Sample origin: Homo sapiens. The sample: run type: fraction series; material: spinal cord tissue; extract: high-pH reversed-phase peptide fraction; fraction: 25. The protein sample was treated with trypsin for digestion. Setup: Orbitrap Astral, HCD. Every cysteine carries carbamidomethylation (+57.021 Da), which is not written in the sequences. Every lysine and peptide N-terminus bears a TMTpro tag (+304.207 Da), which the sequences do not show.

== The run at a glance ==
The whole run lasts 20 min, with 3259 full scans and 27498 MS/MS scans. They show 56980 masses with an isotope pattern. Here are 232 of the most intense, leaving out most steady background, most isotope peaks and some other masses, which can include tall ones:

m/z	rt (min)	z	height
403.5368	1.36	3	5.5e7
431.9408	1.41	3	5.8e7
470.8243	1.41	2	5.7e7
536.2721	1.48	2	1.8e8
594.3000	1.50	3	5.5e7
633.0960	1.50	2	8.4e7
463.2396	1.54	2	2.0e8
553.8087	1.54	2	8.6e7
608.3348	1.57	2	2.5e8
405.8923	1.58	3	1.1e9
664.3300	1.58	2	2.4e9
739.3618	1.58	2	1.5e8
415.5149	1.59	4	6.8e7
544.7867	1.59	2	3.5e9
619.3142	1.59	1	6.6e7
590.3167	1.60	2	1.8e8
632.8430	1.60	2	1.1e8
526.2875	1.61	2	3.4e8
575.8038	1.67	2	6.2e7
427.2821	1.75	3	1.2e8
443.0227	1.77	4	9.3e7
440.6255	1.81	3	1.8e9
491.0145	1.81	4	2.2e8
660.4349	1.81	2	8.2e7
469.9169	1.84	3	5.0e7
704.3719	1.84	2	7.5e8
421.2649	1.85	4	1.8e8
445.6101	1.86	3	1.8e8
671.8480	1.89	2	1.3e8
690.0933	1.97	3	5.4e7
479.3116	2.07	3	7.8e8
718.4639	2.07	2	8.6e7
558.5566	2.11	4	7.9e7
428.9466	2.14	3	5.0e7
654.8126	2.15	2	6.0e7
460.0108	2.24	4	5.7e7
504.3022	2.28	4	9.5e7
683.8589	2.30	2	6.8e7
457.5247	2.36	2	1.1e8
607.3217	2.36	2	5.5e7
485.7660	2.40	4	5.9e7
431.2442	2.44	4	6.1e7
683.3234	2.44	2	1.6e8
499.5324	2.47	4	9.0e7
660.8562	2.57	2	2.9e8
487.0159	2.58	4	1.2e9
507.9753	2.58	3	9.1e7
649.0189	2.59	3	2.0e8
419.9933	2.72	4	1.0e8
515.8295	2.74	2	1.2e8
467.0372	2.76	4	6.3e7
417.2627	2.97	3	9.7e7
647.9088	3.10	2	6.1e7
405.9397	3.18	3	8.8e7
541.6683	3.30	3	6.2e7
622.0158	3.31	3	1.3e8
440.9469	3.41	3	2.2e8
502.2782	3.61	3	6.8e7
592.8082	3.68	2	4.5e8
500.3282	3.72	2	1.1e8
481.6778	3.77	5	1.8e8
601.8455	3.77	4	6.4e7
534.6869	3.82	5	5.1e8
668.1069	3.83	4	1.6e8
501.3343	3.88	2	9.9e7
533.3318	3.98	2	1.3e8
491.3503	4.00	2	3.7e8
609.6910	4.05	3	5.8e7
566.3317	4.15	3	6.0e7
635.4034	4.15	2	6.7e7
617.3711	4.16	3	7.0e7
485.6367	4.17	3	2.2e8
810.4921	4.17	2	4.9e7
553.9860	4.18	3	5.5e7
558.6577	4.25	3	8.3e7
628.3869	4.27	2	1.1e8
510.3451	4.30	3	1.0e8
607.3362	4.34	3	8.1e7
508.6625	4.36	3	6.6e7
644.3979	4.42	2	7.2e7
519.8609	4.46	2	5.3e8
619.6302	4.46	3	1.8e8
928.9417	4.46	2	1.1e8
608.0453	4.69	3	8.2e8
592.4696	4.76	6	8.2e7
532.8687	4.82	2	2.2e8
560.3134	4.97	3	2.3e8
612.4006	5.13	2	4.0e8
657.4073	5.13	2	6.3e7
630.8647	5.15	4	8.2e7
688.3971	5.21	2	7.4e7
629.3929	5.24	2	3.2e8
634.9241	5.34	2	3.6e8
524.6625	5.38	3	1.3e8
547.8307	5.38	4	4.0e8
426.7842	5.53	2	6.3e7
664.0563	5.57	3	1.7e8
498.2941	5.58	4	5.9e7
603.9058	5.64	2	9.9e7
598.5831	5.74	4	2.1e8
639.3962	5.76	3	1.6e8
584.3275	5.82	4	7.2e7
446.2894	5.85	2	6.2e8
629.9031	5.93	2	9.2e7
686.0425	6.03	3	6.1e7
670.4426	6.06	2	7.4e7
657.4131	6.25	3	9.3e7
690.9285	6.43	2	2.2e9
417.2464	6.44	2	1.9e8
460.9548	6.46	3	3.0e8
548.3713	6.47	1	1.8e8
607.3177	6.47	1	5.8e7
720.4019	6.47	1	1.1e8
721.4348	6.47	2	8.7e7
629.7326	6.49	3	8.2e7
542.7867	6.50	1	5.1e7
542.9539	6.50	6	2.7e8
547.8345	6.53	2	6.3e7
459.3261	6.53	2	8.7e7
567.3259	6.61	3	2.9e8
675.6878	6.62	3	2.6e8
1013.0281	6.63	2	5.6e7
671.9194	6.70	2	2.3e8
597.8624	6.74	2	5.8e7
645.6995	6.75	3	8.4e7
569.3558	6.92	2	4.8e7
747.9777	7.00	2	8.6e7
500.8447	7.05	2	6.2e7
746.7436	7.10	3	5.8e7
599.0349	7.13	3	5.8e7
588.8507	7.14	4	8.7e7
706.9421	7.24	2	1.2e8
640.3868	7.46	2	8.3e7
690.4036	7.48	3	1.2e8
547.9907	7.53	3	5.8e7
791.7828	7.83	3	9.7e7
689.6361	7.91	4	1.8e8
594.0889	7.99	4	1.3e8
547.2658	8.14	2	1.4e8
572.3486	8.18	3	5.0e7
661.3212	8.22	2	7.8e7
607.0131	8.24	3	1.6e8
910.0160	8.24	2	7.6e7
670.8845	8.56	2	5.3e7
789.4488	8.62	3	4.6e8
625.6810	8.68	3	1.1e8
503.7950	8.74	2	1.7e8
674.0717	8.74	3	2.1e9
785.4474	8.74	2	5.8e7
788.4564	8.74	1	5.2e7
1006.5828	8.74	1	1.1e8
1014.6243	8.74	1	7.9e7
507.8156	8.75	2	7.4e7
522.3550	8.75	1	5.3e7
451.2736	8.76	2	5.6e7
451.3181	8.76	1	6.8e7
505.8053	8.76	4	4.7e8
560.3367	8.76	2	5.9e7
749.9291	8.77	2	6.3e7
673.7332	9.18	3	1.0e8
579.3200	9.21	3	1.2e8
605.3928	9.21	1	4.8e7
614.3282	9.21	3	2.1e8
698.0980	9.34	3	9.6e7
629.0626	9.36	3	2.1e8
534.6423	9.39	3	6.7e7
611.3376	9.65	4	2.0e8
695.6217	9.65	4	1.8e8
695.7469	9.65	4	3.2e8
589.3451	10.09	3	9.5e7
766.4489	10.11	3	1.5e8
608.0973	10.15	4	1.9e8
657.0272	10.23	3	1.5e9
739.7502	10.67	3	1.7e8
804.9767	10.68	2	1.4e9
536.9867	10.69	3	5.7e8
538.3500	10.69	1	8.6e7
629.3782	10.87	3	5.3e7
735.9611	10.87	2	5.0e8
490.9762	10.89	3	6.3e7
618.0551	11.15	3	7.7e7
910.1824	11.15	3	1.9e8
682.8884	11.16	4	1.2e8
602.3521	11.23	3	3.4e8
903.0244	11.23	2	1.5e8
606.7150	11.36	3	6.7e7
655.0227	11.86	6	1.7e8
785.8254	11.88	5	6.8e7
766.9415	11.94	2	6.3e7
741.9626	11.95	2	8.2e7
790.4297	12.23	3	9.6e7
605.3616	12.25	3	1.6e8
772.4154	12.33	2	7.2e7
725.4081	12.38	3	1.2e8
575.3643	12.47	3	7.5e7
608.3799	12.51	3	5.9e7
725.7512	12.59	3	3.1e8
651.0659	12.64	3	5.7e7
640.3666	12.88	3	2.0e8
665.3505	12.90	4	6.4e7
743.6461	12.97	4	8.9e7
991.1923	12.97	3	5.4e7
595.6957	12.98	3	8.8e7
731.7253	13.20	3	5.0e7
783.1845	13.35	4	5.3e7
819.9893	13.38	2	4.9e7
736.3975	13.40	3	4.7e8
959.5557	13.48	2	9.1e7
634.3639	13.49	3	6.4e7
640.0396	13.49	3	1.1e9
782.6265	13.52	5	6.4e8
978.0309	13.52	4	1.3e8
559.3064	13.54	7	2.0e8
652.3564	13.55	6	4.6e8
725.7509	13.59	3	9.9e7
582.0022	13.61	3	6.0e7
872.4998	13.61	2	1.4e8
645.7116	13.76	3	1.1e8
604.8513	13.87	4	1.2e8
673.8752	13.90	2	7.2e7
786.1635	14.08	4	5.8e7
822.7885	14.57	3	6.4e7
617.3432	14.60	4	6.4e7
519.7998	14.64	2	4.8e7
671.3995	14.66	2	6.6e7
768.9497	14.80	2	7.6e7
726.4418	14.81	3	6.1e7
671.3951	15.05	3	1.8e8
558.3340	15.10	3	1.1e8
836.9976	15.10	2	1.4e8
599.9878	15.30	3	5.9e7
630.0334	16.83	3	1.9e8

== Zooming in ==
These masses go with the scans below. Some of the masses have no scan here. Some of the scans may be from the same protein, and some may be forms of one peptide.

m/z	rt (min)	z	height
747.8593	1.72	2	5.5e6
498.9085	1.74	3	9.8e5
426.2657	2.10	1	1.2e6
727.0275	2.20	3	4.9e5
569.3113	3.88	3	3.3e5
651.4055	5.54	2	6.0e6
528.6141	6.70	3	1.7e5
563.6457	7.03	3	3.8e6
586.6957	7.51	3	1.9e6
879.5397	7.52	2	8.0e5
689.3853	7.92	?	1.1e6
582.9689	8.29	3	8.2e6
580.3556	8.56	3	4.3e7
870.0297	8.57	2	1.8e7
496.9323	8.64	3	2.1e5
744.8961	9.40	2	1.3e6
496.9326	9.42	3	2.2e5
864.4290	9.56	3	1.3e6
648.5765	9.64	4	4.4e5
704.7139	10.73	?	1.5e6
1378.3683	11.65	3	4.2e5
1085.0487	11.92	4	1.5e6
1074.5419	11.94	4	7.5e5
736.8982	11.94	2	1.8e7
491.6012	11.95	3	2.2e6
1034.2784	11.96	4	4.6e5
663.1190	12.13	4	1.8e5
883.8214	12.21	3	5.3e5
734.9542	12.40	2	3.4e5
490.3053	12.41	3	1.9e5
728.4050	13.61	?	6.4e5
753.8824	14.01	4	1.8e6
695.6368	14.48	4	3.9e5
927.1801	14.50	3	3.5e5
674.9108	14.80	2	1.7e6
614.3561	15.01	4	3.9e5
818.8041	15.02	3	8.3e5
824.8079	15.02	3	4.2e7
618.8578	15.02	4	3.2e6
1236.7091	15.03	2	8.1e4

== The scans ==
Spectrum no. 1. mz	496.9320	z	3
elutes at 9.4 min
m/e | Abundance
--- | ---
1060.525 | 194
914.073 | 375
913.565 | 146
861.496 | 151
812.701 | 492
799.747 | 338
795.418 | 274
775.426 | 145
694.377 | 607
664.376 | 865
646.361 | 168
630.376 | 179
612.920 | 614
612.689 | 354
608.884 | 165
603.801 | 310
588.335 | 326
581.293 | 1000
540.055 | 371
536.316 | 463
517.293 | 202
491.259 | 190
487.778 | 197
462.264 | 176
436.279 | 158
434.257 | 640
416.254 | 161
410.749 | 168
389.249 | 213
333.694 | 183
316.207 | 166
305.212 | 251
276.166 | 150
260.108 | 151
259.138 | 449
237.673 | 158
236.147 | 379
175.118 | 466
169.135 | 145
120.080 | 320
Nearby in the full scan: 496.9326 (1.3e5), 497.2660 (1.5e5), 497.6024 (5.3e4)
Top hit: EM[Oxidation]IMQFITR
Certainty: 0.99
Close rivals: none
Source protein: Dynamin-3 (DNM3, Q9UQ16)
Ions assigned:
- 581.293: b2
- 664.376: y5
- 434.257: b1
- 694.377: b3
- 175.118: y1
- 536.316: y4
- 259.138: y2-NH3
- 120.080: Imm-F
- 795.418: y6
- 305.212: tag ion
- 389.249: y3
- 517.293: b2-CH4SO
- 491.259: prec-NH3+++
- 630.376: b3-CH4SO
- 646.361: y5-H2O
- 260.108: internal-MQ
- 276.166: y2

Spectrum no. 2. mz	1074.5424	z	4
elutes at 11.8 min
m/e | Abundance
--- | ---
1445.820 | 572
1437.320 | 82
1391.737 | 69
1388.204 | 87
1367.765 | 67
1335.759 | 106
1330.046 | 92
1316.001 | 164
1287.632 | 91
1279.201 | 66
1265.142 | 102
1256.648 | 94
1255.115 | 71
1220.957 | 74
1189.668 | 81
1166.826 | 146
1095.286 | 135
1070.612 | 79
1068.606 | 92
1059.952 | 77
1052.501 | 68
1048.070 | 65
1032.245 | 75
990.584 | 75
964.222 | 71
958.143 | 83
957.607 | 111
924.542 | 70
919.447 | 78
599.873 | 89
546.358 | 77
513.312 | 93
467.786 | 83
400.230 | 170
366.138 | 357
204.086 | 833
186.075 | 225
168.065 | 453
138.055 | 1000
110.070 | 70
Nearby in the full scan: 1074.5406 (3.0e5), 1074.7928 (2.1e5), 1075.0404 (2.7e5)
Top hit: no reliable match

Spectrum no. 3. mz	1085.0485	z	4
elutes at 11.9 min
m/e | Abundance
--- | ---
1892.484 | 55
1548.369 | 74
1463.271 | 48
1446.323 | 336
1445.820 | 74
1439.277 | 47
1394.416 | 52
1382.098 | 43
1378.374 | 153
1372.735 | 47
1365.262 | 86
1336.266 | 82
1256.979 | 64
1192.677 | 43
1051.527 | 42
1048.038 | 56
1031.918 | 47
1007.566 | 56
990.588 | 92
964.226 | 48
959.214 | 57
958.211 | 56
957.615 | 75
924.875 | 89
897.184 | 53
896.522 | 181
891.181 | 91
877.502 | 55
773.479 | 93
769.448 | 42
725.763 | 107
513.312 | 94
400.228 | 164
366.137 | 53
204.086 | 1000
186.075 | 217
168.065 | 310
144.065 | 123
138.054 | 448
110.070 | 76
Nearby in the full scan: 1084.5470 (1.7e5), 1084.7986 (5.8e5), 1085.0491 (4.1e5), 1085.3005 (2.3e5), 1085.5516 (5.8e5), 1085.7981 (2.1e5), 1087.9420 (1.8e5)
Top hit: QLINALQINNTAVGHALVLPAGR with an N-glycan of about 1648 Da, composition not settled, taking the precursor as the M+2 isotope peak
Certainty: 0.90
Close rivals: none
Source protein: Collagen alpha-3(VI) chain (COL6A3, P12111)
Ions assigned:
- 204.086: HexNAc
- 138.054: HexNAc fragment
- 168.065: HexNAc-2H2O
- 186.075: HexNAc-H2O
- 896.522: Y0+++
- 400.228: y4
- 144.065: HexNAc fragment
- 513.312: y5
- 773.479: b4
- 990.588: y10
- 110.070: Imm-H
- 957.615: b6
- 1445.820: Y1++
- 366.137: HexHexNAc
- 964.226: Y1+++
- 1031.918: Y2+++

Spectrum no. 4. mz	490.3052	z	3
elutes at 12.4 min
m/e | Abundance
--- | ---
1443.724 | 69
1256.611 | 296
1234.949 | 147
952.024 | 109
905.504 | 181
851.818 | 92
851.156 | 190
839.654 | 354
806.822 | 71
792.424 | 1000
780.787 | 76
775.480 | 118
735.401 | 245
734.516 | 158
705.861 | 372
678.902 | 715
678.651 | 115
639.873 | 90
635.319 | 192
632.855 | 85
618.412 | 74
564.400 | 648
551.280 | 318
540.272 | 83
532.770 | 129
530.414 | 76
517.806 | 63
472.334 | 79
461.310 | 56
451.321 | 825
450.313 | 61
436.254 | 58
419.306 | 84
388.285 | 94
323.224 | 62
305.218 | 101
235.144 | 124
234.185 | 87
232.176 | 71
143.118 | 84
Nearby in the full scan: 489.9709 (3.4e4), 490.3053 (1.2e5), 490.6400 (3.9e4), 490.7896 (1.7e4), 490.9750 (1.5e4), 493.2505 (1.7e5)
Top hit: MDLAGLLK
Certainty: 0.99
Close rivals: none
Source protein: 1-acyl-sn-glycerol-3-phosphate acyltransferase delta (AGPAT4, Q9NRZ5)
Ions assigned:
- 792.424: b5
- 451.321: y1
- 564.400: y2
- 551.280: b2
- 735.401: b4
- 905.504: b6
- 734.516: y4
- 436.254: b1

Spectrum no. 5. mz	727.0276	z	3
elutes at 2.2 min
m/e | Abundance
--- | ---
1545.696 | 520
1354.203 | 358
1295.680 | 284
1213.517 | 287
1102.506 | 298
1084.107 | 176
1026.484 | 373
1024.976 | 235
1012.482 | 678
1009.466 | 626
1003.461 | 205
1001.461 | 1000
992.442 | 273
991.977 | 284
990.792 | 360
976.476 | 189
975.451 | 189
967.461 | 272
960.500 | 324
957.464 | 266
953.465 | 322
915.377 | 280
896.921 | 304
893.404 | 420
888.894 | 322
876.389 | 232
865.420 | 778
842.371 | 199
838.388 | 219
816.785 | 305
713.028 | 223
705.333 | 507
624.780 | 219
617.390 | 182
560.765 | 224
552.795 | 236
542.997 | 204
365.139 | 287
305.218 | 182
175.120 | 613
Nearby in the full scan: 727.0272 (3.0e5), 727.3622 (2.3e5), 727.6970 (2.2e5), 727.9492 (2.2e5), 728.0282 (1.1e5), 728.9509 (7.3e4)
Top hit: AQLGQEEEERGECLAR
Certainty: 0.90
Close rivals: none
Source protein: Amyloid-beta A4 precursor protein-binding family A member 1 (APBA1, Q02410)
Ions assigned:
- 175.120: y1
- 705.333: y6
- 893.404: y15-H2O++
- 1102.506: y9-NH3
- 967.461: b14++
- 624.780: y10++
- 838.388: y14++
- 617.390: b3

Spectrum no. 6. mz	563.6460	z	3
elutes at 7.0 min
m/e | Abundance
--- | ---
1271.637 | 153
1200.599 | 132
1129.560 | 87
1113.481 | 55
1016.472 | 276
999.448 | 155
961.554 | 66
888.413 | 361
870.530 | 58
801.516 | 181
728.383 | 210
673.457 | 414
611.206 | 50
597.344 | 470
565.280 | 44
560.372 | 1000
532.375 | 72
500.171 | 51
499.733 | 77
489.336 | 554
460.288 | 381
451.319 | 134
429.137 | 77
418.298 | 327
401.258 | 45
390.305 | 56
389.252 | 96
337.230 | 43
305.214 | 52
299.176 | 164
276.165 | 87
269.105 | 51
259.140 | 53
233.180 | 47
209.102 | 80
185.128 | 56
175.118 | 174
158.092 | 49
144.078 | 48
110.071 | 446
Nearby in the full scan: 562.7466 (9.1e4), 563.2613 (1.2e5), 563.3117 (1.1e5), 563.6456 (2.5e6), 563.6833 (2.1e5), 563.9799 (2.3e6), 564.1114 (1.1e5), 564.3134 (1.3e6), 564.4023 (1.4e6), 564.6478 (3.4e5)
Top hit: IAALQCMHALTR
Certainty: 0.99
Close rivals: none
Source protein: MMS19 nucleotide excision repair protein homolog (MMS19, Q96T76)
Ions assigned:
- 560.372: b3
- 489.336: b2
- 597.344: y5
- 110.071: Imm-H
- 673.457: b4
- 460.288: y4
- 888.413: y7
- 418.298: b1
- 1016.472: y8
- 728.383: y6
- 801.516: b5
- 175.118: y1
- 299.176: y5++
- 999.448: y8-NH3
- 1271.637: y11
- 1200.599: y10
- 389.252: y3
- 1129.560: y9
- 276.165: y2
- 209.102: internal-HA
- 499.733: y8-H2O++
- 429.137: internal-CMH
- 532.375: a3
- 961.554: b6
- 390.305: a1
- 185.128: internal-AL
- 259.140: y2-NH3
- 305.214: tag ion
- 269.105: internal-MH
- 500.171: internal-CMHA
- 158.092: y1-NH3
- 565.280: y9++

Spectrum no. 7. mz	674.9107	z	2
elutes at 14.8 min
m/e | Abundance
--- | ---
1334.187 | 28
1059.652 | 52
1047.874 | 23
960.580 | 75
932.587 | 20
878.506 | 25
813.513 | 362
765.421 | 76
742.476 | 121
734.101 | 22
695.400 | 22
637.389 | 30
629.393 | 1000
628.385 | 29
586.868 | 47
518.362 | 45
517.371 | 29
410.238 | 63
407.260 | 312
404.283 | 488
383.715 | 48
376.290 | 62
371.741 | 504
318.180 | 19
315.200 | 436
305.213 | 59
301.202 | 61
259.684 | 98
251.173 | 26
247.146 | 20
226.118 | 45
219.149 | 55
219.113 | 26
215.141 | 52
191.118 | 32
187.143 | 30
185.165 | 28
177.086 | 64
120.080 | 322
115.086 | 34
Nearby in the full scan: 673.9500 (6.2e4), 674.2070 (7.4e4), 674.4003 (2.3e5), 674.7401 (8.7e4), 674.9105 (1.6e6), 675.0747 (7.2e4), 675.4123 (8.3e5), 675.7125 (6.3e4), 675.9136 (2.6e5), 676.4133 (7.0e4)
Top hit: VPQIAFVITG
Certainty: 0.99
Close rivals: none
Source protein: Collagen alpha-3(VI) chain (COL6A3, P12111)
Ions assigned:
- 629.393: b3
- 404.283: b1
- 813.513: b5
- 120.080: Imm-F
- 742.476: b4
- 960.580: b6
- 177.086: y2
- 410.238: internal-PQIA
- 376.290: a1
- 305.213: tag ion
- 219.149: internal-FV-CO
- 1059.652: b7
- 226.118: internal-PQ
- 191.118: internal-AF-CO
- 219.113: internal-AF
- 247.146: internal-FV
- 932.587: a6
- 318.180: internal-AFV

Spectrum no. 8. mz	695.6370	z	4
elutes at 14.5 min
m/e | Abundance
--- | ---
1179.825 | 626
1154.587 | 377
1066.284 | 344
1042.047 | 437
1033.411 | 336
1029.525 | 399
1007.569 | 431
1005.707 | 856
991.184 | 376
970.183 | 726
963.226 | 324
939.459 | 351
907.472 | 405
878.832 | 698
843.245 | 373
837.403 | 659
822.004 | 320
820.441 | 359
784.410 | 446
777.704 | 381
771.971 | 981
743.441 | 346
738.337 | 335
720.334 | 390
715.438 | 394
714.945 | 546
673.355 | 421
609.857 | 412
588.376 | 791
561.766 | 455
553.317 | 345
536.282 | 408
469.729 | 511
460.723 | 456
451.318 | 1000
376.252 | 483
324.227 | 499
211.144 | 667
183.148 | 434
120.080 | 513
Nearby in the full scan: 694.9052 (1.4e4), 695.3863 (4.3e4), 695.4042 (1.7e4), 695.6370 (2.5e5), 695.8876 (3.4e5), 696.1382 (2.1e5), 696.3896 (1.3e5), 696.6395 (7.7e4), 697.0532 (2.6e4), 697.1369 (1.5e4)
Top hit: ACDSVTSNVLPLLLEQFHK
Certainty: 0.90
Close rivals: none
Source protein: MMS19 nucleotide excision repair protein homolog (MMS19, Q96T76)
Ions assigned:
- 451.318: y1
- 588.376: y2
- 837.403: b5
- 120.080: Imm-F
- 324.227: internal-LPL
- 376.252: b1
- 609.857: y7++
- 536.282: b2
- 720.334: b4-H2O
- 553.317: y6++
- 738.337: b4

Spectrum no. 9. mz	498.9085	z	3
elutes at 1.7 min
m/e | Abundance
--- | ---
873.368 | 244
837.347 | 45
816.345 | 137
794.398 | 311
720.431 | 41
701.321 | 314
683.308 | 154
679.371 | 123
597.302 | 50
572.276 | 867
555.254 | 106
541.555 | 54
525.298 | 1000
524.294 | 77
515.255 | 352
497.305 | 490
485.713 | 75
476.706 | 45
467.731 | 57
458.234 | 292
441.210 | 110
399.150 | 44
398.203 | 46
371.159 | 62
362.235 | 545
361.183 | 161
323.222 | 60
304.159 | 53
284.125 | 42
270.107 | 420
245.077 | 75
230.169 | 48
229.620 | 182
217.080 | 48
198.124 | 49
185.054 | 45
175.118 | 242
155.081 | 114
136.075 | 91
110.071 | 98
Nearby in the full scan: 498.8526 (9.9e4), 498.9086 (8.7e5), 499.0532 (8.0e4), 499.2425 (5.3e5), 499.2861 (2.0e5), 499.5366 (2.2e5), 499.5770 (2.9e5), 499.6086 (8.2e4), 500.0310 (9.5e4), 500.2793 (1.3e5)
Top hit: GYPGDEGGPGER
Certainty: 0.99
Close rivals: none
Source protein: Collagen alpha-3(VI) chain (COL6A3, P12111)
Ions assigned:
- 525.298: b2
- 572.276: y6
- 362.235: b1
- 497.305: a2
- 270.107: internal-PGD
- 515.255: y5
- 701.321: y7
- 794.398: b5
- 458.234: y4
- 873.368: y9
- 175.118: y1
- 229.620: y4++
- 361.183: y3
- 683.308: y7-H2O
- 816.345: y8
- 679.371: b4
- 155.081: internal-PG
- 441.210: y4-NH3
- 555.254: y6-NH3
- 136.075: Imm-Y
- 245.077: internal-DE
- 485.713: y10++
- 304.159: y2
- 217.080: internal-DE-CO
- 476.706: y10-H2O++
- 399.150: internal-PGDE
- 284.125: internal-PGE

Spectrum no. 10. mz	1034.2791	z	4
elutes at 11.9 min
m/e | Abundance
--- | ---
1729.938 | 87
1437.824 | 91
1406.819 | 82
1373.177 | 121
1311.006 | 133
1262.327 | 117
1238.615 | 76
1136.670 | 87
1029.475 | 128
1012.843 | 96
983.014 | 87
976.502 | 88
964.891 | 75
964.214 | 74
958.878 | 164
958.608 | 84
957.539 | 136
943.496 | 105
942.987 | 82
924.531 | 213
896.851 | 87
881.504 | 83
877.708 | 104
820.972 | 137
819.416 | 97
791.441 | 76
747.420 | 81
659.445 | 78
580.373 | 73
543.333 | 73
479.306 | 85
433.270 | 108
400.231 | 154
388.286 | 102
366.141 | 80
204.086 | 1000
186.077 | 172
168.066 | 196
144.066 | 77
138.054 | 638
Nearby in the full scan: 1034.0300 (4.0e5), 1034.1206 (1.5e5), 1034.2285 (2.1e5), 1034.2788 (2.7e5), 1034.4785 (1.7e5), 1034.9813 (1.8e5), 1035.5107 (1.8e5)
Top hit: unidentified

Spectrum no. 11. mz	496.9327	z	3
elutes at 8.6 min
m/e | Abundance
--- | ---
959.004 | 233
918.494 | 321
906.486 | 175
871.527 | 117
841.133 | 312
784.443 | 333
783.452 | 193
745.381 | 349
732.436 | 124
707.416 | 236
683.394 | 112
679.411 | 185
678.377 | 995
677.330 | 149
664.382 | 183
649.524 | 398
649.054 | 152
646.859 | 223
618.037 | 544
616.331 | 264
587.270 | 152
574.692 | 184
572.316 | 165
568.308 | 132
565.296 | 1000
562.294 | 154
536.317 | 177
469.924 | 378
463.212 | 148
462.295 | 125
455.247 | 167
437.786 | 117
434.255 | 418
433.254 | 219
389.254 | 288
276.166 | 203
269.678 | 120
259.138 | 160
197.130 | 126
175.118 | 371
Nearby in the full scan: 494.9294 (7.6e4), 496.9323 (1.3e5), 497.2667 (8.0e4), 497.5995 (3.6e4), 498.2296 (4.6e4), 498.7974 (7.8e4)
Same precursor as scan 1. A modification may sit on another residue here, which would move the fragments between the two sites. The peaks in common include that scan's b1, y1, y2, y3, y4 and y5.
Top hit: EMIM[Oxidation]QFITR
Certainty: 0.99
Close rivals: none
Source protein: Dynamin-3 (DNM3, Q9UQ16)
Ions assigned:
- 565.296: b2
- 678.377: b3
- 434.255: b1
- 175.118: y1
- 389.254: y3
- 276.166: y2
- 664.382: y5
- 536.317: y4
- 906.486: y7-H2O
- 259.138: y2-NH3

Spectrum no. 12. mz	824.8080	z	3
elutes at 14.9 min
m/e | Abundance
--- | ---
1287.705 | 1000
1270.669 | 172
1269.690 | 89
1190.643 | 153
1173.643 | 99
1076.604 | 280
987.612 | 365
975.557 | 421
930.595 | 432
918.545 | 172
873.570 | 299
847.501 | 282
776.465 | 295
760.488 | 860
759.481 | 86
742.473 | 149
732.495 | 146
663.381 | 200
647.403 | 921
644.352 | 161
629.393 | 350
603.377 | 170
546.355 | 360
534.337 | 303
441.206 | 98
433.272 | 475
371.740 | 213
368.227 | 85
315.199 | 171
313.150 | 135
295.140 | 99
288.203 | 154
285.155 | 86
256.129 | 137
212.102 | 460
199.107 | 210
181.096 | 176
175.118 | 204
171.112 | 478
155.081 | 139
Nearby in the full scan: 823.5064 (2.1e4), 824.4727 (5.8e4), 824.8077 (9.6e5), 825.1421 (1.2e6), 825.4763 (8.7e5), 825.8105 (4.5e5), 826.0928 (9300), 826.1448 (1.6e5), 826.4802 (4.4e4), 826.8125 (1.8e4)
Top hit: QLTLLGGPTPNTGAALEFVLR
Certainty: 0.99
Close rivals: none
Source protein: Collagen alpha-3(VI) chain (COL6A3, P12111)
Ions assigned:
- 1287.705: y12
- 647.403: b3
- 760.488: b4
- 171.112: internal-LG
- 433.272: b1
- 212.102: internal-PN
- 930.595: b6
- 975.557: y9
- 987.612: b7
- 546.355: b2
- 629.393: b3-H2O
- 534.337: y4
- 873.570: b5
- 776.465: y6
- 847.501: y7
- 1076.604: y10
- 199.107: internal-PT
- 175.118: y1
- 663.381: y5
- 181.096: internal-PT-H2O
- 918.545: y8
- 1270.669: y12-NH3
- 644.352: y12++
- 288.203: y2
- 1190.643: y11
- 742.473: b4-H2O
- 732.495: a4
- 155.081: internal-GP
- 256.129: internal-GPT
- 313.150: internal-TPN
- 295.140: internal-TPN-H2O
- 441.206: internal-PNTGA
- 1269.690: y12-H2O

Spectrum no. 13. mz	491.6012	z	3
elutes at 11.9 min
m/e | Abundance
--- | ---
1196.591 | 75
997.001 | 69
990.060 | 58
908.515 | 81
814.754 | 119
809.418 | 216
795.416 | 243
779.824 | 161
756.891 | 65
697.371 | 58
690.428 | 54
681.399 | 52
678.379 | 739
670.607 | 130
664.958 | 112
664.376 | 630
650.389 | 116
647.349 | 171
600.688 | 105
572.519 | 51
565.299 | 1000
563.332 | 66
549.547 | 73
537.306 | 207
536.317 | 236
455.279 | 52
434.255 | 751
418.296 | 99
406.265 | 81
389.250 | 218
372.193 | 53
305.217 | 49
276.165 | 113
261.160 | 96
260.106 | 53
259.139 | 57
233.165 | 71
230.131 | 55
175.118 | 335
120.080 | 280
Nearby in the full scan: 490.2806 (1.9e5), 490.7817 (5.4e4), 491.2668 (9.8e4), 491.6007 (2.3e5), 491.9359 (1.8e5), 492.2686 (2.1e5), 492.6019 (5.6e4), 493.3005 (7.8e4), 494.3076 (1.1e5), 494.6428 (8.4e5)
Against scan 1, the neutral mass is about 15.99 Da lighter. Recurring here: scan 1's b1, y1, y2, y3, y4, y5 and y6. Moved by the same mass: that scan's b2 to 565.299, b3 to 678.379.
Top hit: EMIMQFITR
Certainty: 0.99
Close rivals: none
Source protein: Dynamin-3 (DNM3, Q9UQ16)
Ions assigned:
- 565.299: b2
- 434.255: b1
- 678.379: b3
- 664.376: y5
- 175.118: y1
- 120.080: Imm-F
- 795.416: y6
- 536.317: y4
- 389.250: y3
- 809.418: b4
- 537.306: a2
- 647.349: y5-NH3
- 650.389: a3
- 276.165: y2
- 261.160: internal-FI
- 406.265: a1
- 233.165: internal-FI-CO
- 259.139: y2-NH3
- 260.106: internal-MQ

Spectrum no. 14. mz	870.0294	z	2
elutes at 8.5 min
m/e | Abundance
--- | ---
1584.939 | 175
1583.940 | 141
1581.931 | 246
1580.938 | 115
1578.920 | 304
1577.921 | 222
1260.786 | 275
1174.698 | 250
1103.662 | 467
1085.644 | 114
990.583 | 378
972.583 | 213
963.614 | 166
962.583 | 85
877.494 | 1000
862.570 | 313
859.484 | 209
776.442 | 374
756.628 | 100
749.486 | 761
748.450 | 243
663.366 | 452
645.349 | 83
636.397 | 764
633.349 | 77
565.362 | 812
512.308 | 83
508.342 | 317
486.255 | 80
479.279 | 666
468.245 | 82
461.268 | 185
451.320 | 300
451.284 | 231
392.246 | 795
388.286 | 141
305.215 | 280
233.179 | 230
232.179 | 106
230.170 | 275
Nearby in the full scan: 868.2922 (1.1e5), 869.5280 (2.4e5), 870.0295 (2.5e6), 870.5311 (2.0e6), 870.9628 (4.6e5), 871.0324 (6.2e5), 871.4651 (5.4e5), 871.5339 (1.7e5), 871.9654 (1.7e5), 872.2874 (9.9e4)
Top hit: SSPSLTILAGGK
Certainty: 0.99
Close rivals: none
Source protein: Delta-1-pyrroline-5-carboxylate dehydrogenase, mitochondrial (ALDH4A1, P30038)
Ions assigned:
- 877.494: b6
- 565.362: y3
- 392.246: b1
- 636.397: y4
- 749.486: y5
- 479.279: b2
- 1103.662: b8
- 663.366: b4
- 990.583: b7
- 776.442: b5
- 508.342: y2
- 862.570: y6
- 451.320: y1
- 305.215: tag ion
- 1260.786: y10
- 1174.698: b9
- 748.450: a5
- 451.284: a2
- 859.484: b6-H2O
- 461.268: b2-H2O
- 963.614: y7
- 1085.644: b8-H2O
- 962.583: a7
- 512.308: internal-PSLTI
- 645.349: b4-H2O

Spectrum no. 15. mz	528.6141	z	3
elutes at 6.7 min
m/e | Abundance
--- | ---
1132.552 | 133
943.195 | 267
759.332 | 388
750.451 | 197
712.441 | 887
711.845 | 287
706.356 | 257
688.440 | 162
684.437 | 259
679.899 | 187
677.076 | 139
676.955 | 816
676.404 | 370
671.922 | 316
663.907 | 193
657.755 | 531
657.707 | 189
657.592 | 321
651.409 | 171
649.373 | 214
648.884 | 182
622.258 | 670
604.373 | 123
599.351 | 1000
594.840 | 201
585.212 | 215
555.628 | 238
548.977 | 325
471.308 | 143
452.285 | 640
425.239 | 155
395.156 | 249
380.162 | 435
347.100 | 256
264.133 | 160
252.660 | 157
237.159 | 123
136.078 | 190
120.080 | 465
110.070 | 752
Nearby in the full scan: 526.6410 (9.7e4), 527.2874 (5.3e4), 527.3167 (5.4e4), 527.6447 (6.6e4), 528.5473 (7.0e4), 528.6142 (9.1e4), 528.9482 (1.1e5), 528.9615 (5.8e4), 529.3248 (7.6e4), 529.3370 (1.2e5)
Top hit: FFLIHCEGTR
Certainty: 0.98
Close rivals: none
Source protein: 1-acyl-sn-glycerol-3-phosphate acyltransferase delta (AGPAT4, Q9NRZ5)
Ions assigned:
- 599.351: b2
- 712.441: b3
- 110.070: Imm-H
- 622.258: y5
- 452.285: b1
- 120.080: Imm-F
- 380.162: y6++
- 759.332: y6
- 684.437: a3
- 347.100: internal-CEG
- 1132.552: y9

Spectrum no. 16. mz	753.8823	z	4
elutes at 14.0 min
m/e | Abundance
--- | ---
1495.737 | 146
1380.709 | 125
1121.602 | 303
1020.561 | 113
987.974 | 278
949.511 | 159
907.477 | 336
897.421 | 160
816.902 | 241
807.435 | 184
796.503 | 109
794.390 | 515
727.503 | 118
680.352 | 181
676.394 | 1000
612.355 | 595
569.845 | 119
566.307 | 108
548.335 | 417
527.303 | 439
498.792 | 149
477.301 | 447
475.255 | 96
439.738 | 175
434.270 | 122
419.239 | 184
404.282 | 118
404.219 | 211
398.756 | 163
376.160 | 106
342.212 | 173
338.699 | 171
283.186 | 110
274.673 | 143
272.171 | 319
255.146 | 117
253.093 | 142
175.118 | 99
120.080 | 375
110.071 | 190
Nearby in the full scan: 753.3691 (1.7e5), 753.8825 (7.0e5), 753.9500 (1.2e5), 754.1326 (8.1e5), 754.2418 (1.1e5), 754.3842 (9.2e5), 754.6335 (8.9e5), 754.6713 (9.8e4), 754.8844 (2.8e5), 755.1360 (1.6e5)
Top hit: TAAQMAAFVGQHDCVTIINNFFPR
Certainty: 0.99
Close rivals: none
Source protein: Ankyrin repeat and MYND domain-containing protein 2 (ANKMY2, Q8IV38)
Ions assigned:
- 676.394: b4
- 794.390: y6
- 477.301: b2
- 548.335: b3
- 120.080: Imm-F
- 907.477: y7
- 272.171: y2
- 1121.602: y9
- 987.974: b16-H2O++
- 816.902: b13++
- 110.071: Imm-H
- 419.239: y3
- 807.435: b5
- 680.352: y5
- 949.511: b7
- 1495.737: y12
- 253.093: internal-HD
- 1380.709: b11
- 255.146: y2-NH3
- 1020.561: y8
- 566.307: y4
- 376.160: internal-NNF
- 175.118: y1

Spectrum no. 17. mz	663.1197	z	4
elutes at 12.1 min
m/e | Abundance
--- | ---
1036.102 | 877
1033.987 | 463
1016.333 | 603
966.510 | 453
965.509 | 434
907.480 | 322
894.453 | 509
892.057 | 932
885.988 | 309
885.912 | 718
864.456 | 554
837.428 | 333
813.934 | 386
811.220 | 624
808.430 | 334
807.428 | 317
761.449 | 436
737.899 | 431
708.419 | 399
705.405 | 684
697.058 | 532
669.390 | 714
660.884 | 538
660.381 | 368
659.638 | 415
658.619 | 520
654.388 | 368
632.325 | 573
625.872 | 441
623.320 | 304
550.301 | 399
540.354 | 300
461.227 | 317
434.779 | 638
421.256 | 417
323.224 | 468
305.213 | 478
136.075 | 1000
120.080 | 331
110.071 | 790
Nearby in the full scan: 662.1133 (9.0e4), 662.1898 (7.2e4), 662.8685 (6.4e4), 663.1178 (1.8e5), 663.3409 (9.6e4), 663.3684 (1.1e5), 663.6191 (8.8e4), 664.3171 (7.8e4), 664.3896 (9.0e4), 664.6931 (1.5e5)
Top hit: MKPLDGSALYTGSALDFVR
Certainty: 0.90
Close rivals: none
Source protein: Collagen alpha-3(VI) chain (COL6A3, P12111)
Ions assigned:
- 136.075: Imm-Y
- 669.390: b7++
- 434.779: b2++
- 864.456: y8
- 660.884: b7-NH3++
- 658.619: prec-H2O++++
- 305.213: tag ion
- 966.510: y9 isotope
- 625.872: b6++
- 761.449: b9++
- 965.509: y9
- 421.256: y3
- 660.381: b7-H2O++
- 120.080: Imm-F
- 807.428: y7

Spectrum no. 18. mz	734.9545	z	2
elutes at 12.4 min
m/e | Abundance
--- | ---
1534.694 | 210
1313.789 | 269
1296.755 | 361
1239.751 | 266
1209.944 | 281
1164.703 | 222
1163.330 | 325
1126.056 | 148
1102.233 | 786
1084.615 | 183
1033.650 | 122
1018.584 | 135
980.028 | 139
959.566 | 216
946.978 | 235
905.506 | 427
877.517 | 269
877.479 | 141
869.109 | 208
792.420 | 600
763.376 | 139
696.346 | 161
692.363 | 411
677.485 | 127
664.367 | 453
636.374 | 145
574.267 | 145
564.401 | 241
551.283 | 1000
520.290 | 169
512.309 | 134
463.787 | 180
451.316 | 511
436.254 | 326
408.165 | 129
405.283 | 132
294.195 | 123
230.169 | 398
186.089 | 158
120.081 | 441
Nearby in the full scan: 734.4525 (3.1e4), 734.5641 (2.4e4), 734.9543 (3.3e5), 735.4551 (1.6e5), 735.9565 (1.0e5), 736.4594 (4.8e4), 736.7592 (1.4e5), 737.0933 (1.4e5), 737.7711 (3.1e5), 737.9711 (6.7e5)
The same neutral mass as scan 4, in a different charge state and at about the same time. Shared peaks include scan 4's b1, b2, b5, b6, y1 and y2.
Top hit: MDLAGLLK
Certainty: 0.99
Close rivals: none
Source protein: 1-acyl-sn-glycerol-3-phosphate acyltransferase delta (AGPAT4, Q9NRZ5)
Ions assigned:
- 551.283: b2
- 792.420: b5
- 451.316: y1
- 664.367: b3
- 905.506: b6
- 436.254: b1
- 564.401: y2
- 636.374: a3
- 1018.584: b7
- 677.485: y3
- 1033.650: y7

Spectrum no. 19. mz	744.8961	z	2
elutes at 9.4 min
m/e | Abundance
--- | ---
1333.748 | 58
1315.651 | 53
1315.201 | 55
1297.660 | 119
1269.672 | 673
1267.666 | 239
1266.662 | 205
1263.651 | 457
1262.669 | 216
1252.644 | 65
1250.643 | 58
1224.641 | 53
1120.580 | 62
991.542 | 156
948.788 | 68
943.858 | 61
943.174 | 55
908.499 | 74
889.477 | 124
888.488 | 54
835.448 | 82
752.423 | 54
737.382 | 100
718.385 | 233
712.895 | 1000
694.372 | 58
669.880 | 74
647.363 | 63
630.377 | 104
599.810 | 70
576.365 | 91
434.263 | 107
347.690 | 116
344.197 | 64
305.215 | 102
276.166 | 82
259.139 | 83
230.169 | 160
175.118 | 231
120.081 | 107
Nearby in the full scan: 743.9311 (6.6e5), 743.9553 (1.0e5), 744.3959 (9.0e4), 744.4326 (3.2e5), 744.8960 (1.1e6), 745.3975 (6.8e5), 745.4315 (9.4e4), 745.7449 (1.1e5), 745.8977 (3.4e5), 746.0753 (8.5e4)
The same neutral mass as scan 1, in a different charge state and at about the same time. The peaks in common include that scan's b3, y1 and y2.
Top hit: EM[Oxidation]IMQFITR
Certainty: 0.99
Close rivals: none
Source protein: Dynamin-3 (DNM3, Q9UQ16)
Ions assigned:
- 712.895: prec-CH4SO++
- 175.118: y1
- 991.542: y8-CH4SO
- 889.477: b5-CH4SO
- 120.081: Imm-F
- 630.377: b3-CH4SO
- 305.215: tag ion
- 259.139: y2-NH3
- 276.166: y2
- 908.499: y7
- 694.372: b3

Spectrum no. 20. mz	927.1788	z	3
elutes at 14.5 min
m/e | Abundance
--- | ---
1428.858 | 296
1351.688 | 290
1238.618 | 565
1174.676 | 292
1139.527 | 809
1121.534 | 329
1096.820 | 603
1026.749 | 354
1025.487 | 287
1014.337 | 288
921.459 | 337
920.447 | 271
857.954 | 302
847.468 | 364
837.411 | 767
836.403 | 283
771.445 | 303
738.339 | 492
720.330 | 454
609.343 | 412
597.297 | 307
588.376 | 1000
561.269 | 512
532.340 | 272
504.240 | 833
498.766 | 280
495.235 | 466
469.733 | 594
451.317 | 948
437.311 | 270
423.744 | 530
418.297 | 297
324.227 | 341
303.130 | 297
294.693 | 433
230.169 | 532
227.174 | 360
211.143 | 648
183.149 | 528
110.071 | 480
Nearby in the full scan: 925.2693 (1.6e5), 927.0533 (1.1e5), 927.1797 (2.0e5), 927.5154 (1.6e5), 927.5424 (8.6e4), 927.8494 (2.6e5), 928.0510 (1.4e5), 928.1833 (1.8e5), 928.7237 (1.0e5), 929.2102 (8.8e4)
The same neutral mass as scan 8, at another charge and at about the same time. Recurring here: scan 8's b4, b5, y1 and y2.
Top hit: ACDSVTSNVLPLLLEQFHK
Certainty: 0.90
Close rivals: none
Source protein: MMS19 nucleotide excision repair protein homolog (MMS19, Q96T76)
Ions assigned:
- 588.376: y2
- 451.317: y1
- 1139.527: b8
- 837.411: b5
- 211.143: internal-LP
- 1238.618: b9
- 423.744: y4-NH3++
- 183.149: internal-LP-CO
- 738.339: b4
- 110.071: Imm-H
- 720.330: b4-H2O
- 294.693: y2++
- 227.174: internal-LL
- 324.227: internal-LPL
- 1121.534: b8-H2O
- 303.130: internal-TSN
- 1428.858: y9
- 1351.688: b10
- 1025.487: b7
- 920.447: b6-H2O
- 437.311: internal-LPLL

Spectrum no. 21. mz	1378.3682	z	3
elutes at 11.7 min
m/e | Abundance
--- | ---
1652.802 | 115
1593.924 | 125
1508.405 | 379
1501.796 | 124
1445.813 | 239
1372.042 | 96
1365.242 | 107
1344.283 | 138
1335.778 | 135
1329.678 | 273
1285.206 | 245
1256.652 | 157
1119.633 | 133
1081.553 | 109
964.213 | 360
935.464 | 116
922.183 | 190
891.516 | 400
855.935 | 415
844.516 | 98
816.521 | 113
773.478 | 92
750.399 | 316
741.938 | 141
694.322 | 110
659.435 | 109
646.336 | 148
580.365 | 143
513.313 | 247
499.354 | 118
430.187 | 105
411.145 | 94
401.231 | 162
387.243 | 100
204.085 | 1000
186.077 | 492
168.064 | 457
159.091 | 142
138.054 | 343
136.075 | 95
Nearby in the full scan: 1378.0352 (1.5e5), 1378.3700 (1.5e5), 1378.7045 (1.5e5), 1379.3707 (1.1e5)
Top hit: unknown

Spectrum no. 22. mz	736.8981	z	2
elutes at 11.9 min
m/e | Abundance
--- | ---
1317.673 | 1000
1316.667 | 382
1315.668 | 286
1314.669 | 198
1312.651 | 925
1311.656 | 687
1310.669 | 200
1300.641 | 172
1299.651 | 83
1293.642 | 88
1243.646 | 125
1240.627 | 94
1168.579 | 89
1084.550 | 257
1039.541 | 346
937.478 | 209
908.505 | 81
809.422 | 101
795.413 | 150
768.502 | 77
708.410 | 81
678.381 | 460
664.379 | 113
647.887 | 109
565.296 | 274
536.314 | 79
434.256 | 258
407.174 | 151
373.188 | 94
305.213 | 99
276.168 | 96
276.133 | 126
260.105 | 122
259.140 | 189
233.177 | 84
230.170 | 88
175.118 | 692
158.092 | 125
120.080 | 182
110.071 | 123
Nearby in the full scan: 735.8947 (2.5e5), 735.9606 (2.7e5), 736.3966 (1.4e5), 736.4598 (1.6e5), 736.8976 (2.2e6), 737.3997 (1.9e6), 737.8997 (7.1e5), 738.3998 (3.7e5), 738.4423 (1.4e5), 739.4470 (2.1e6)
The same neutral mass as scan 13, at another charge and at about the same time. Recurring here: scan 13's b2, b3, b4, y1, y2, y4, y5 and y6.
Top hit: EMIMQFITR
Certainty: 0.99
Close rivals: none
Source protein: Dynamin-3 (DNM3, Q9UQ16)
Ions assigned:
- 175.118: y1
- 678.381: b3
- 1039.541: y8
- 565.296: b2
- 434.256: b1
- 1084.550: b6
- 937.478: b5
- 259.140: y2-NH3
- 120.080: Imm-F
- 407.174: internal-MQF
- 795.413: y6
- 158.092: y1-NH3
- 664.379: y5
- 809.422: b4
- 305.213: tag ion
- 276.168: y2
- 373.188: internal-IMQ
- 908.505: y7
- 536.314: y4

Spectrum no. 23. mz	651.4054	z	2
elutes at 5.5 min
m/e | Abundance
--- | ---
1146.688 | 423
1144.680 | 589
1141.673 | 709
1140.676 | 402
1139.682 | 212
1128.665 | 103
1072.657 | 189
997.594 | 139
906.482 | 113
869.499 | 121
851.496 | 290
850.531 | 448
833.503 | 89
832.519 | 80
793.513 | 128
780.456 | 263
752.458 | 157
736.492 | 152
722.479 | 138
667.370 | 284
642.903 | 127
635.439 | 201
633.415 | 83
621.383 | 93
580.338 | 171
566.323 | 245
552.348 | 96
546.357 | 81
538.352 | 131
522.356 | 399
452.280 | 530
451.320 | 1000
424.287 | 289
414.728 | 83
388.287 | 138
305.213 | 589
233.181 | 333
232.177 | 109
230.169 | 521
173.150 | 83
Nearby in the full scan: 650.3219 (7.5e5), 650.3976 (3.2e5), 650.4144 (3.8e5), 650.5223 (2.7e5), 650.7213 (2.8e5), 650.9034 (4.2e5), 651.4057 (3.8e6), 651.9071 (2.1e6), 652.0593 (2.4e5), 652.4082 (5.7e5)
Top hit: FGAGTLK
Certainty: 0.95
Close rivals: none
Source protein: Rab-like protein 3 (RABL3, Q5HYI8)
Ions assigned:
- 451.320: y1
- 305.213: tag ion
- 452.280: b1
- 850.531: y6
- 851.496: b6
- 424.287: a1
- 580.338: b3
- 722.479: y4
- 793.513: y5
- 642.903: prec-NH3++
- 552.348: a3
- 833.503: y6-NH3
- 832.519: y6-H2O

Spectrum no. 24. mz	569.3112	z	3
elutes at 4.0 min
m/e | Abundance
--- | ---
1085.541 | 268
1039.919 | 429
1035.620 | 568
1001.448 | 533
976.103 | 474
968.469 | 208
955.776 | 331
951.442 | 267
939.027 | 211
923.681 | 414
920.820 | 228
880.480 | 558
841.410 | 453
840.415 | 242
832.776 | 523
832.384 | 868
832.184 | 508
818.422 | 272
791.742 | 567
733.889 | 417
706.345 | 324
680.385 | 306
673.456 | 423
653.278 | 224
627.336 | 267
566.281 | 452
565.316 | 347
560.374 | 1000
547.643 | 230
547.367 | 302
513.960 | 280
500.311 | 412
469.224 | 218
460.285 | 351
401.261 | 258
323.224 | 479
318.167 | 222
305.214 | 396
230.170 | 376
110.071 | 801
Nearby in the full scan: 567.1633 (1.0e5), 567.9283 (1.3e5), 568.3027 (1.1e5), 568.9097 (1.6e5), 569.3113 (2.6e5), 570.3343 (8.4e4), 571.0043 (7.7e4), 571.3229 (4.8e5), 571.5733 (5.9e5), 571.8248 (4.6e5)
Top hit: IAALQCM[Oxidation]HALTR at M+1
Certainty: 0.35
Close rivals: none
Source protein: MMS19 nucleotide excision repair protein homolog (MMS19, Q96T76), if the peptide is right
Ions assigned:
- 560.374: b3
- 110.071: Imm-H
- 673.456: b4
- 305.214: tag ion
- 460.285: y4
- 680.385: y6-CH4SO
- 840.415: y7-CH4SO
- 547.643: prec-CH4SO+++
- 968.469: y8-CH4SO

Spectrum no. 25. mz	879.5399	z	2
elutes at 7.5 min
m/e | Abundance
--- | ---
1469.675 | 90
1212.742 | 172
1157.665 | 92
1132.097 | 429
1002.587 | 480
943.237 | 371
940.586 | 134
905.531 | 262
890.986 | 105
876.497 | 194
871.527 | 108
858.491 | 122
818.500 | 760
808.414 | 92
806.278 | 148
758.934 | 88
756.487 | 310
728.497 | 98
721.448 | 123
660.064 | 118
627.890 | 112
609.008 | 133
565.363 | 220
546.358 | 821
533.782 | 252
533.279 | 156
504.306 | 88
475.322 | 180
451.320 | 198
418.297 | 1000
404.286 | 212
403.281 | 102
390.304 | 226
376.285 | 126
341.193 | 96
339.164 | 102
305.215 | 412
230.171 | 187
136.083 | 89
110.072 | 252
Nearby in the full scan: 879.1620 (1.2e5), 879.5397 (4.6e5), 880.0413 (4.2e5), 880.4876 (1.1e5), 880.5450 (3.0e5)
Top hit: LQPLPSPGVGGK
Certainty: 0.99
Close rivals: none
Source protein: Collagen alpha-3(VI) chain (COL6A3, P12111)
Ions assigned:
- 418.297: b1
- 546.358: b2
- 818.500: y6
- 1002.587: y8
- 305.215: tag ion
- 756.487: b4
- 905.531: y7
- 390.304: a1
- 565.363: y3
- 451.320: y1
- 1212.742: y10
- 940.586: b6
- 721.448: y5
- 339.164: internal-PSPG
- 728.497: a4

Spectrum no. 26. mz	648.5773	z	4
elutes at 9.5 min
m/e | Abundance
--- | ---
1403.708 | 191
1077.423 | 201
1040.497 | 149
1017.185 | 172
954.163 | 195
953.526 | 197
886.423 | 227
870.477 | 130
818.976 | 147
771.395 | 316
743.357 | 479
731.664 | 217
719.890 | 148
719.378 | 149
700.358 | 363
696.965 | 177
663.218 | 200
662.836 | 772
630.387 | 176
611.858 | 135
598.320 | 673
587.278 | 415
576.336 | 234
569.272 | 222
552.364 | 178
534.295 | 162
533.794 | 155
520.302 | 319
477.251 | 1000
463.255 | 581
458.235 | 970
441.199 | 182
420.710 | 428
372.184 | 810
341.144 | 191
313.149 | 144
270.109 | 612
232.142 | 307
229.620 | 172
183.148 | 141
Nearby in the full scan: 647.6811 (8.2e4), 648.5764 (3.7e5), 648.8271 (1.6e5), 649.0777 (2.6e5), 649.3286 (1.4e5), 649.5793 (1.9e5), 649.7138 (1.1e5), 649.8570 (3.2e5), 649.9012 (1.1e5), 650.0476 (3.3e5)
Top hit: EHGDPLIEELNPGDALEPEGR
Certainty: 0.99
Close rivals: none
Source protein: Cartilage acidic protein 1 (CRTAC1, Q9NQ79)
Ions assigned:
- 477.251: b6++
- 458.235: y4
- 372.184: b4++
- 662.836: b9++
- 598.320: b8++
- 270.109: internal-GDP
- 743.357: b4
- 420.710: b5++
- 587.278: y5
- 700.358: y6
- 771.395: y7
- 232.142: y2
- 886.423: y8
- 341.144: internal-PGDA
- 229.620: y4++
- 534.295: b7++ isotope
- 533.794: b7++
- 719.378: b10++
- 1040.497: y10

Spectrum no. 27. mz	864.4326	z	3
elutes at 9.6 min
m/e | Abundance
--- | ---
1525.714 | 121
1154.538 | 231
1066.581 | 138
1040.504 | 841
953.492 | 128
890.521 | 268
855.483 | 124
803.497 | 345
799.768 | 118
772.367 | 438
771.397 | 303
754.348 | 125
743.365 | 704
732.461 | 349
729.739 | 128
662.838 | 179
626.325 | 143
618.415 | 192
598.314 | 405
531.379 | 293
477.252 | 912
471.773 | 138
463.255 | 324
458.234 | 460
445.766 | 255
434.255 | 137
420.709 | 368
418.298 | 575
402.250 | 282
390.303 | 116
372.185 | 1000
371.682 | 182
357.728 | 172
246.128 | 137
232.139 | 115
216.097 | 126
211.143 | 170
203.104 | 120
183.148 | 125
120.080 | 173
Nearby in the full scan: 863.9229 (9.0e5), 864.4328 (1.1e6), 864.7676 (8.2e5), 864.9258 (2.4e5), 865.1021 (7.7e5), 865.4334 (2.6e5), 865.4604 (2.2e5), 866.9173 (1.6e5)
Same neutral mass as scan 26, in a different charge state and at about the same time. The peaks in common include scan 26's b5++, b6++, b8++, b9++, y2, y4, y7 and y10.
Top hit: EHGDPLIEELNPGDALEPEGR
Certainty: 0.99
Close rivals: none
Source protein: Cartilage acidic protein 1 (CRTAC1, Q9NQ79)
Ions assigned:
- 372.185: b4++
- 477.252: b6++
- 1040.504: y10
- 743.365: b4
- 458.234: y4
- 598.314: b8++
- 420.709: b5++
- 771.397: y7
- 1154.538: y11
- 662.838: b9++
- 211.143: internal-PL
- 1066.581: b7
- 434.255: b1
- 953.492: b6
- 183.148: internal-PL-CO
- 754.348: y14-H2O++
- 1525.714: y14
- 232.139: y2

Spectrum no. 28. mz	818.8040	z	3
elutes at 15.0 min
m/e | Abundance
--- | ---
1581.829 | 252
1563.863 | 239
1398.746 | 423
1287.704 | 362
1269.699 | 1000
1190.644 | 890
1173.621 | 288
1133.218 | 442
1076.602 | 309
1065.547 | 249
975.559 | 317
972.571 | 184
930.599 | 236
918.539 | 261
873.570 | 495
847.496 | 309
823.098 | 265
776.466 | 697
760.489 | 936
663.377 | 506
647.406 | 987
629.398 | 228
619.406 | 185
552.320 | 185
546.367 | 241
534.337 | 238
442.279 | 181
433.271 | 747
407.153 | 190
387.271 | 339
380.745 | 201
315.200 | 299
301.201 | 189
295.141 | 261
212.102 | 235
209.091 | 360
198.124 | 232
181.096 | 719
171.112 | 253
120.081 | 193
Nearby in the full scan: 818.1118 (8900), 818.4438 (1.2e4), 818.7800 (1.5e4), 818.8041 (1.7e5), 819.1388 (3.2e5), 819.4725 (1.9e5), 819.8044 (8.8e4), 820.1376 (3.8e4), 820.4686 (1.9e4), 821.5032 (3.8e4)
Relative to scan 12, the neutral mass is about 18.01 Da lighter. Recurring here: that scan's y5, y6, y7, y8, y9, y10, y11 and y12.
Top hit: QLTLLGGPT[Dehydrated]PNTGAALEFVLR
Certainty: 0.85
Close rivals: none
Source protein: Collagen alpha-3(VI) chain (COL6A3, P12111)
Ions assigned:
- 1269.699: y12-H2O
- 647.406: b3
- 760.489: b4
- 1190.644: y11
- 433.271: b1
- 181.096: internal-PT[Dehydrated]
- 776.466: y6
- 663.377: y5
- 873.570: b5
- 1287.704: y12
- 387.271: y3
- 975.559: y9
- 1076.602: y10
- 847.496: y7
- 1173.621: y11-NH3
- 295.141: internal-T[Dehydrated]PN
- 918.539: y8
- 171.112: internal-LG
- 1581.829: y16
- 534.337: y4
- 930.599: b6
- 212.102: internal-PN
- 629.398: b3-H2O
- 120.081: Imm-F
- 619.406: a3

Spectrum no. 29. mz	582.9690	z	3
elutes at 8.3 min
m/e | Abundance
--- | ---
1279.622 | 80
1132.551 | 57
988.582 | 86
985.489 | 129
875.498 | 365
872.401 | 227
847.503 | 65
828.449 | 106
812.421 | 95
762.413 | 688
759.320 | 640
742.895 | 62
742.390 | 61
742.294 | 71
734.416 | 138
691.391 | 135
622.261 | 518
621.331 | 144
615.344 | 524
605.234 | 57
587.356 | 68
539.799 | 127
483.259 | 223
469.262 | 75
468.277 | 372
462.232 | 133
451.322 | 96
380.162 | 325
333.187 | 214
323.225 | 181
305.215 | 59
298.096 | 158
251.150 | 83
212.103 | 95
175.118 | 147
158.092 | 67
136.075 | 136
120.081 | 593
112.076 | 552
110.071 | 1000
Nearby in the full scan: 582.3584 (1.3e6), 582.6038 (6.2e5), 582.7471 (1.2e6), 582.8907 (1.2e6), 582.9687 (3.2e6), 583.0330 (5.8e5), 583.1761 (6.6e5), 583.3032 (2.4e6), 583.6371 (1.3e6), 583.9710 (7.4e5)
Against scan 15, this peptide measures about 163.06 Da heavier. Shared peaks include that scan's y5, y6, y6++ and y9. Shifted by that mass: that scan's b1 to 615.344 (b2 here), b2 to 762.413 (b3 here), b3 to 875.498 (b4 here).
Top hit: YFFLIHCEGTR
Certainty: 0.99
Close rivals: none
Source protein: 1-acyl-sn-glycerol-3-phosphate acyltransferase delta (AGPAT4, Q9NRZ5)
Ions assigned:
- 110.071: Imm-H
- 762.413: b3
- 759.320: y6
- 120.081: Imm-F
- 615.344: b2
- 622.261: y5
- 468.277: b1
- 875.498: b4
- 380.162: y6++
- 872.401: y7
- 333.187: y3
- 298.096: internal-HC
- 175.118: y1
- 734.416: a3
- 136.075: Imm-Y
- 462.232: y4
- 985.489: y8
- 988.582: b5
- 251.150: internal-IH
- 1279.622: y10
- 742.294: y6-NH3
- 587.356: a2
- 158.092: y1-NH3
- 847.503: a4
- 305.215: tag ion
- 1132.551: y9
- 605.234: y5-NH3

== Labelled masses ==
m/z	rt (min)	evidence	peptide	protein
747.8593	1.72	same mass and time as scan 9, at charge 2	GYPGDEGGPGER	COL6A3
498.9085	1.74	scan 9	GYPGDEGGPGER	COL6A3
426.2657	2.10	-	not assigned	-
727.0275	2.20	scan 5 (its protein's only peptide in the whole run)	AQLGQEEEERGECLAR	APBA1 (rests on one peptide)
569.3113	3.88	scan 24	IAALQCM[Oxidation]HALTR at M+1 (only a guess)	MMS19, if the peptide is right
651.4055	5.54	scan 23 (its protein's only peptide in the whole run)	FGAGTLK	RABL3 (rests on one peptide)
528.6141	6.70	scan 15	FFLIHCEGTR	AGPAT4
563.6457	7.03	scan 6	IAALQCMHALTR	MMS19
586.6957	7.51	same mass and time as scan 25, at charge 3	LQPLPSPGVGGK	COL6A3
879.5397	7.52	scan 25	LQPLPSPGVGGK	COL6A3
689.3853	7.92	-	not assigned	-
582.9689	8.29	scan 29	YFFLIHCEGTR	AGPAT4
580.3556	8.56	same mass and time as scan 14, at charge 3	SSPSLTILAGGK	ALDH4A1
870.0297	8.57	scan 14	SSPSLTILAGGK	ALDH4A1
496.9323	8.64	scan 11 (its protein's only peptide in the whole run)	EMIM[Oxidation]QFITR	DNM3 (rests on one peptide)
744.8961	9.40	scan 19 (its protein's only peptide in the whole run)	EM[Oxidation]IMQFITR	DNM3 (rests on one peptide)
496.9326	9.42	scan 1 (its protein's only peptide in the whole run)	EM[Oxidation]IMQFITR	DNM3 (rests on one peptide)
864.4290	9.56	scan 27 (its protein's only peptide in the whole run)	EHGDPLIEELNPGDALEPEGR	CRTAC1 (rests on one peptide)
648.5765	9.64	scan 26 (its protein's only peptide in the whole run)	EHGDPLIEELNPGDALEPEGR	CRTAC1 (rests on one peptide)
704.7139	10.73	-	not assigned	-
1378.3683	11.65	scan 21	not assigned	-
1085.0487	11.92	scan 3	QLINALQINNTAVGHALVLPAGR plus an N-glycan near 1648 Da; its composition is open, taking the precursor as the M+2 isotope peak	COL6A3
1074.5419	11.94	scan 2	not assigned	-
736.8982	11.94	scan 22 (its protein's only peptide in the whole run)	EMIMQFITR	DNM3 (rests on one peptide)
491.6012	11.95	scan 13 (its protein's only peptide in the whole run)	EMIMQFITR	DNM3 (rests on one peptide)
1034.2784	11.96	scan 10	not assigned	-
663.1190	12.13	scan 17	MKPLDGSALYTGSALDFVR	COL6A3
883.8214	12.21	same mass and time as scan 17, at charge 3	MKPLDGSALYTGSALDFVR	COL6A3
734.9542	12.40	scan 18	MDLAGLLK	AGPAT4
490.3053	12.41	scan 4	MDLAGLLK	AGPAT4
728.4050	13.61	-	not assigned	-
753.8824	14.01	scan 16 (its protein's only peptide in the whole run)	TAAQMAAFVGQHDCVTIINNFFPR	ANKMY2 (rests on one peptide)
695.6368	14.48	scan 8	ACDSVTSNVLPLLLEQFHK	MMS19
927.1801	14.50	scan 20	ACDSVTSNVLPLLLEQFHK	MMS19
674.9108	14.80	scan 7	VPQIAFVITG	COL6A3
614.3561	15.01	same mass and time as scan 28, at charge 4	QLTLLGGPT[Dehydrated]PNTGAALEFVLR	COL6A3
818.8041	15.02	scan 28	QLTLLGGPT[Dehydrated]PNTGAALEFVLR	COL6A3
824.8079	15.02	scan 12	QLTLLGGPTPNTGAALEFVLR	COL6A3
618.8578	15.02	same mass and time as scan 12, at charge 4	QLTLLGGPTPNTGAALEFVLR	COL6A3
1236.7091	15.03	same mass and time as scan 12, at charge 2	QLTLLGGPTPNTGAALEFVLR	COL6A3

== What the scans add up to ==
- Scans 3, 7, 9, 12, 17, 25 and 28: 6 peptides of Collagen alpha-3(VI) chain (COL6A3, P12111). These scans cover residues 515-533, 1097-1117, 1220-1231, 1743-1752, 2062-2073 and 2550-2572 of its 3177 residues.
- Scans 4, 15, 18 and 29: 3 peptides of 1-acyl-sn-glycerol-3-phosphate acyltransferase delta (AGPAT4, Q9NRZ5). These scans cover residues 1-8 and 169-179 of its 378 residues.
- Scans 6, 8 and 20: 2 peptides of MMS19 nucleotide excision repair protein homolog (MMS19, Q96T76). These scans cover residues 385-403 and 972-983 of its 1030 residues. Scan 24 may belong here too.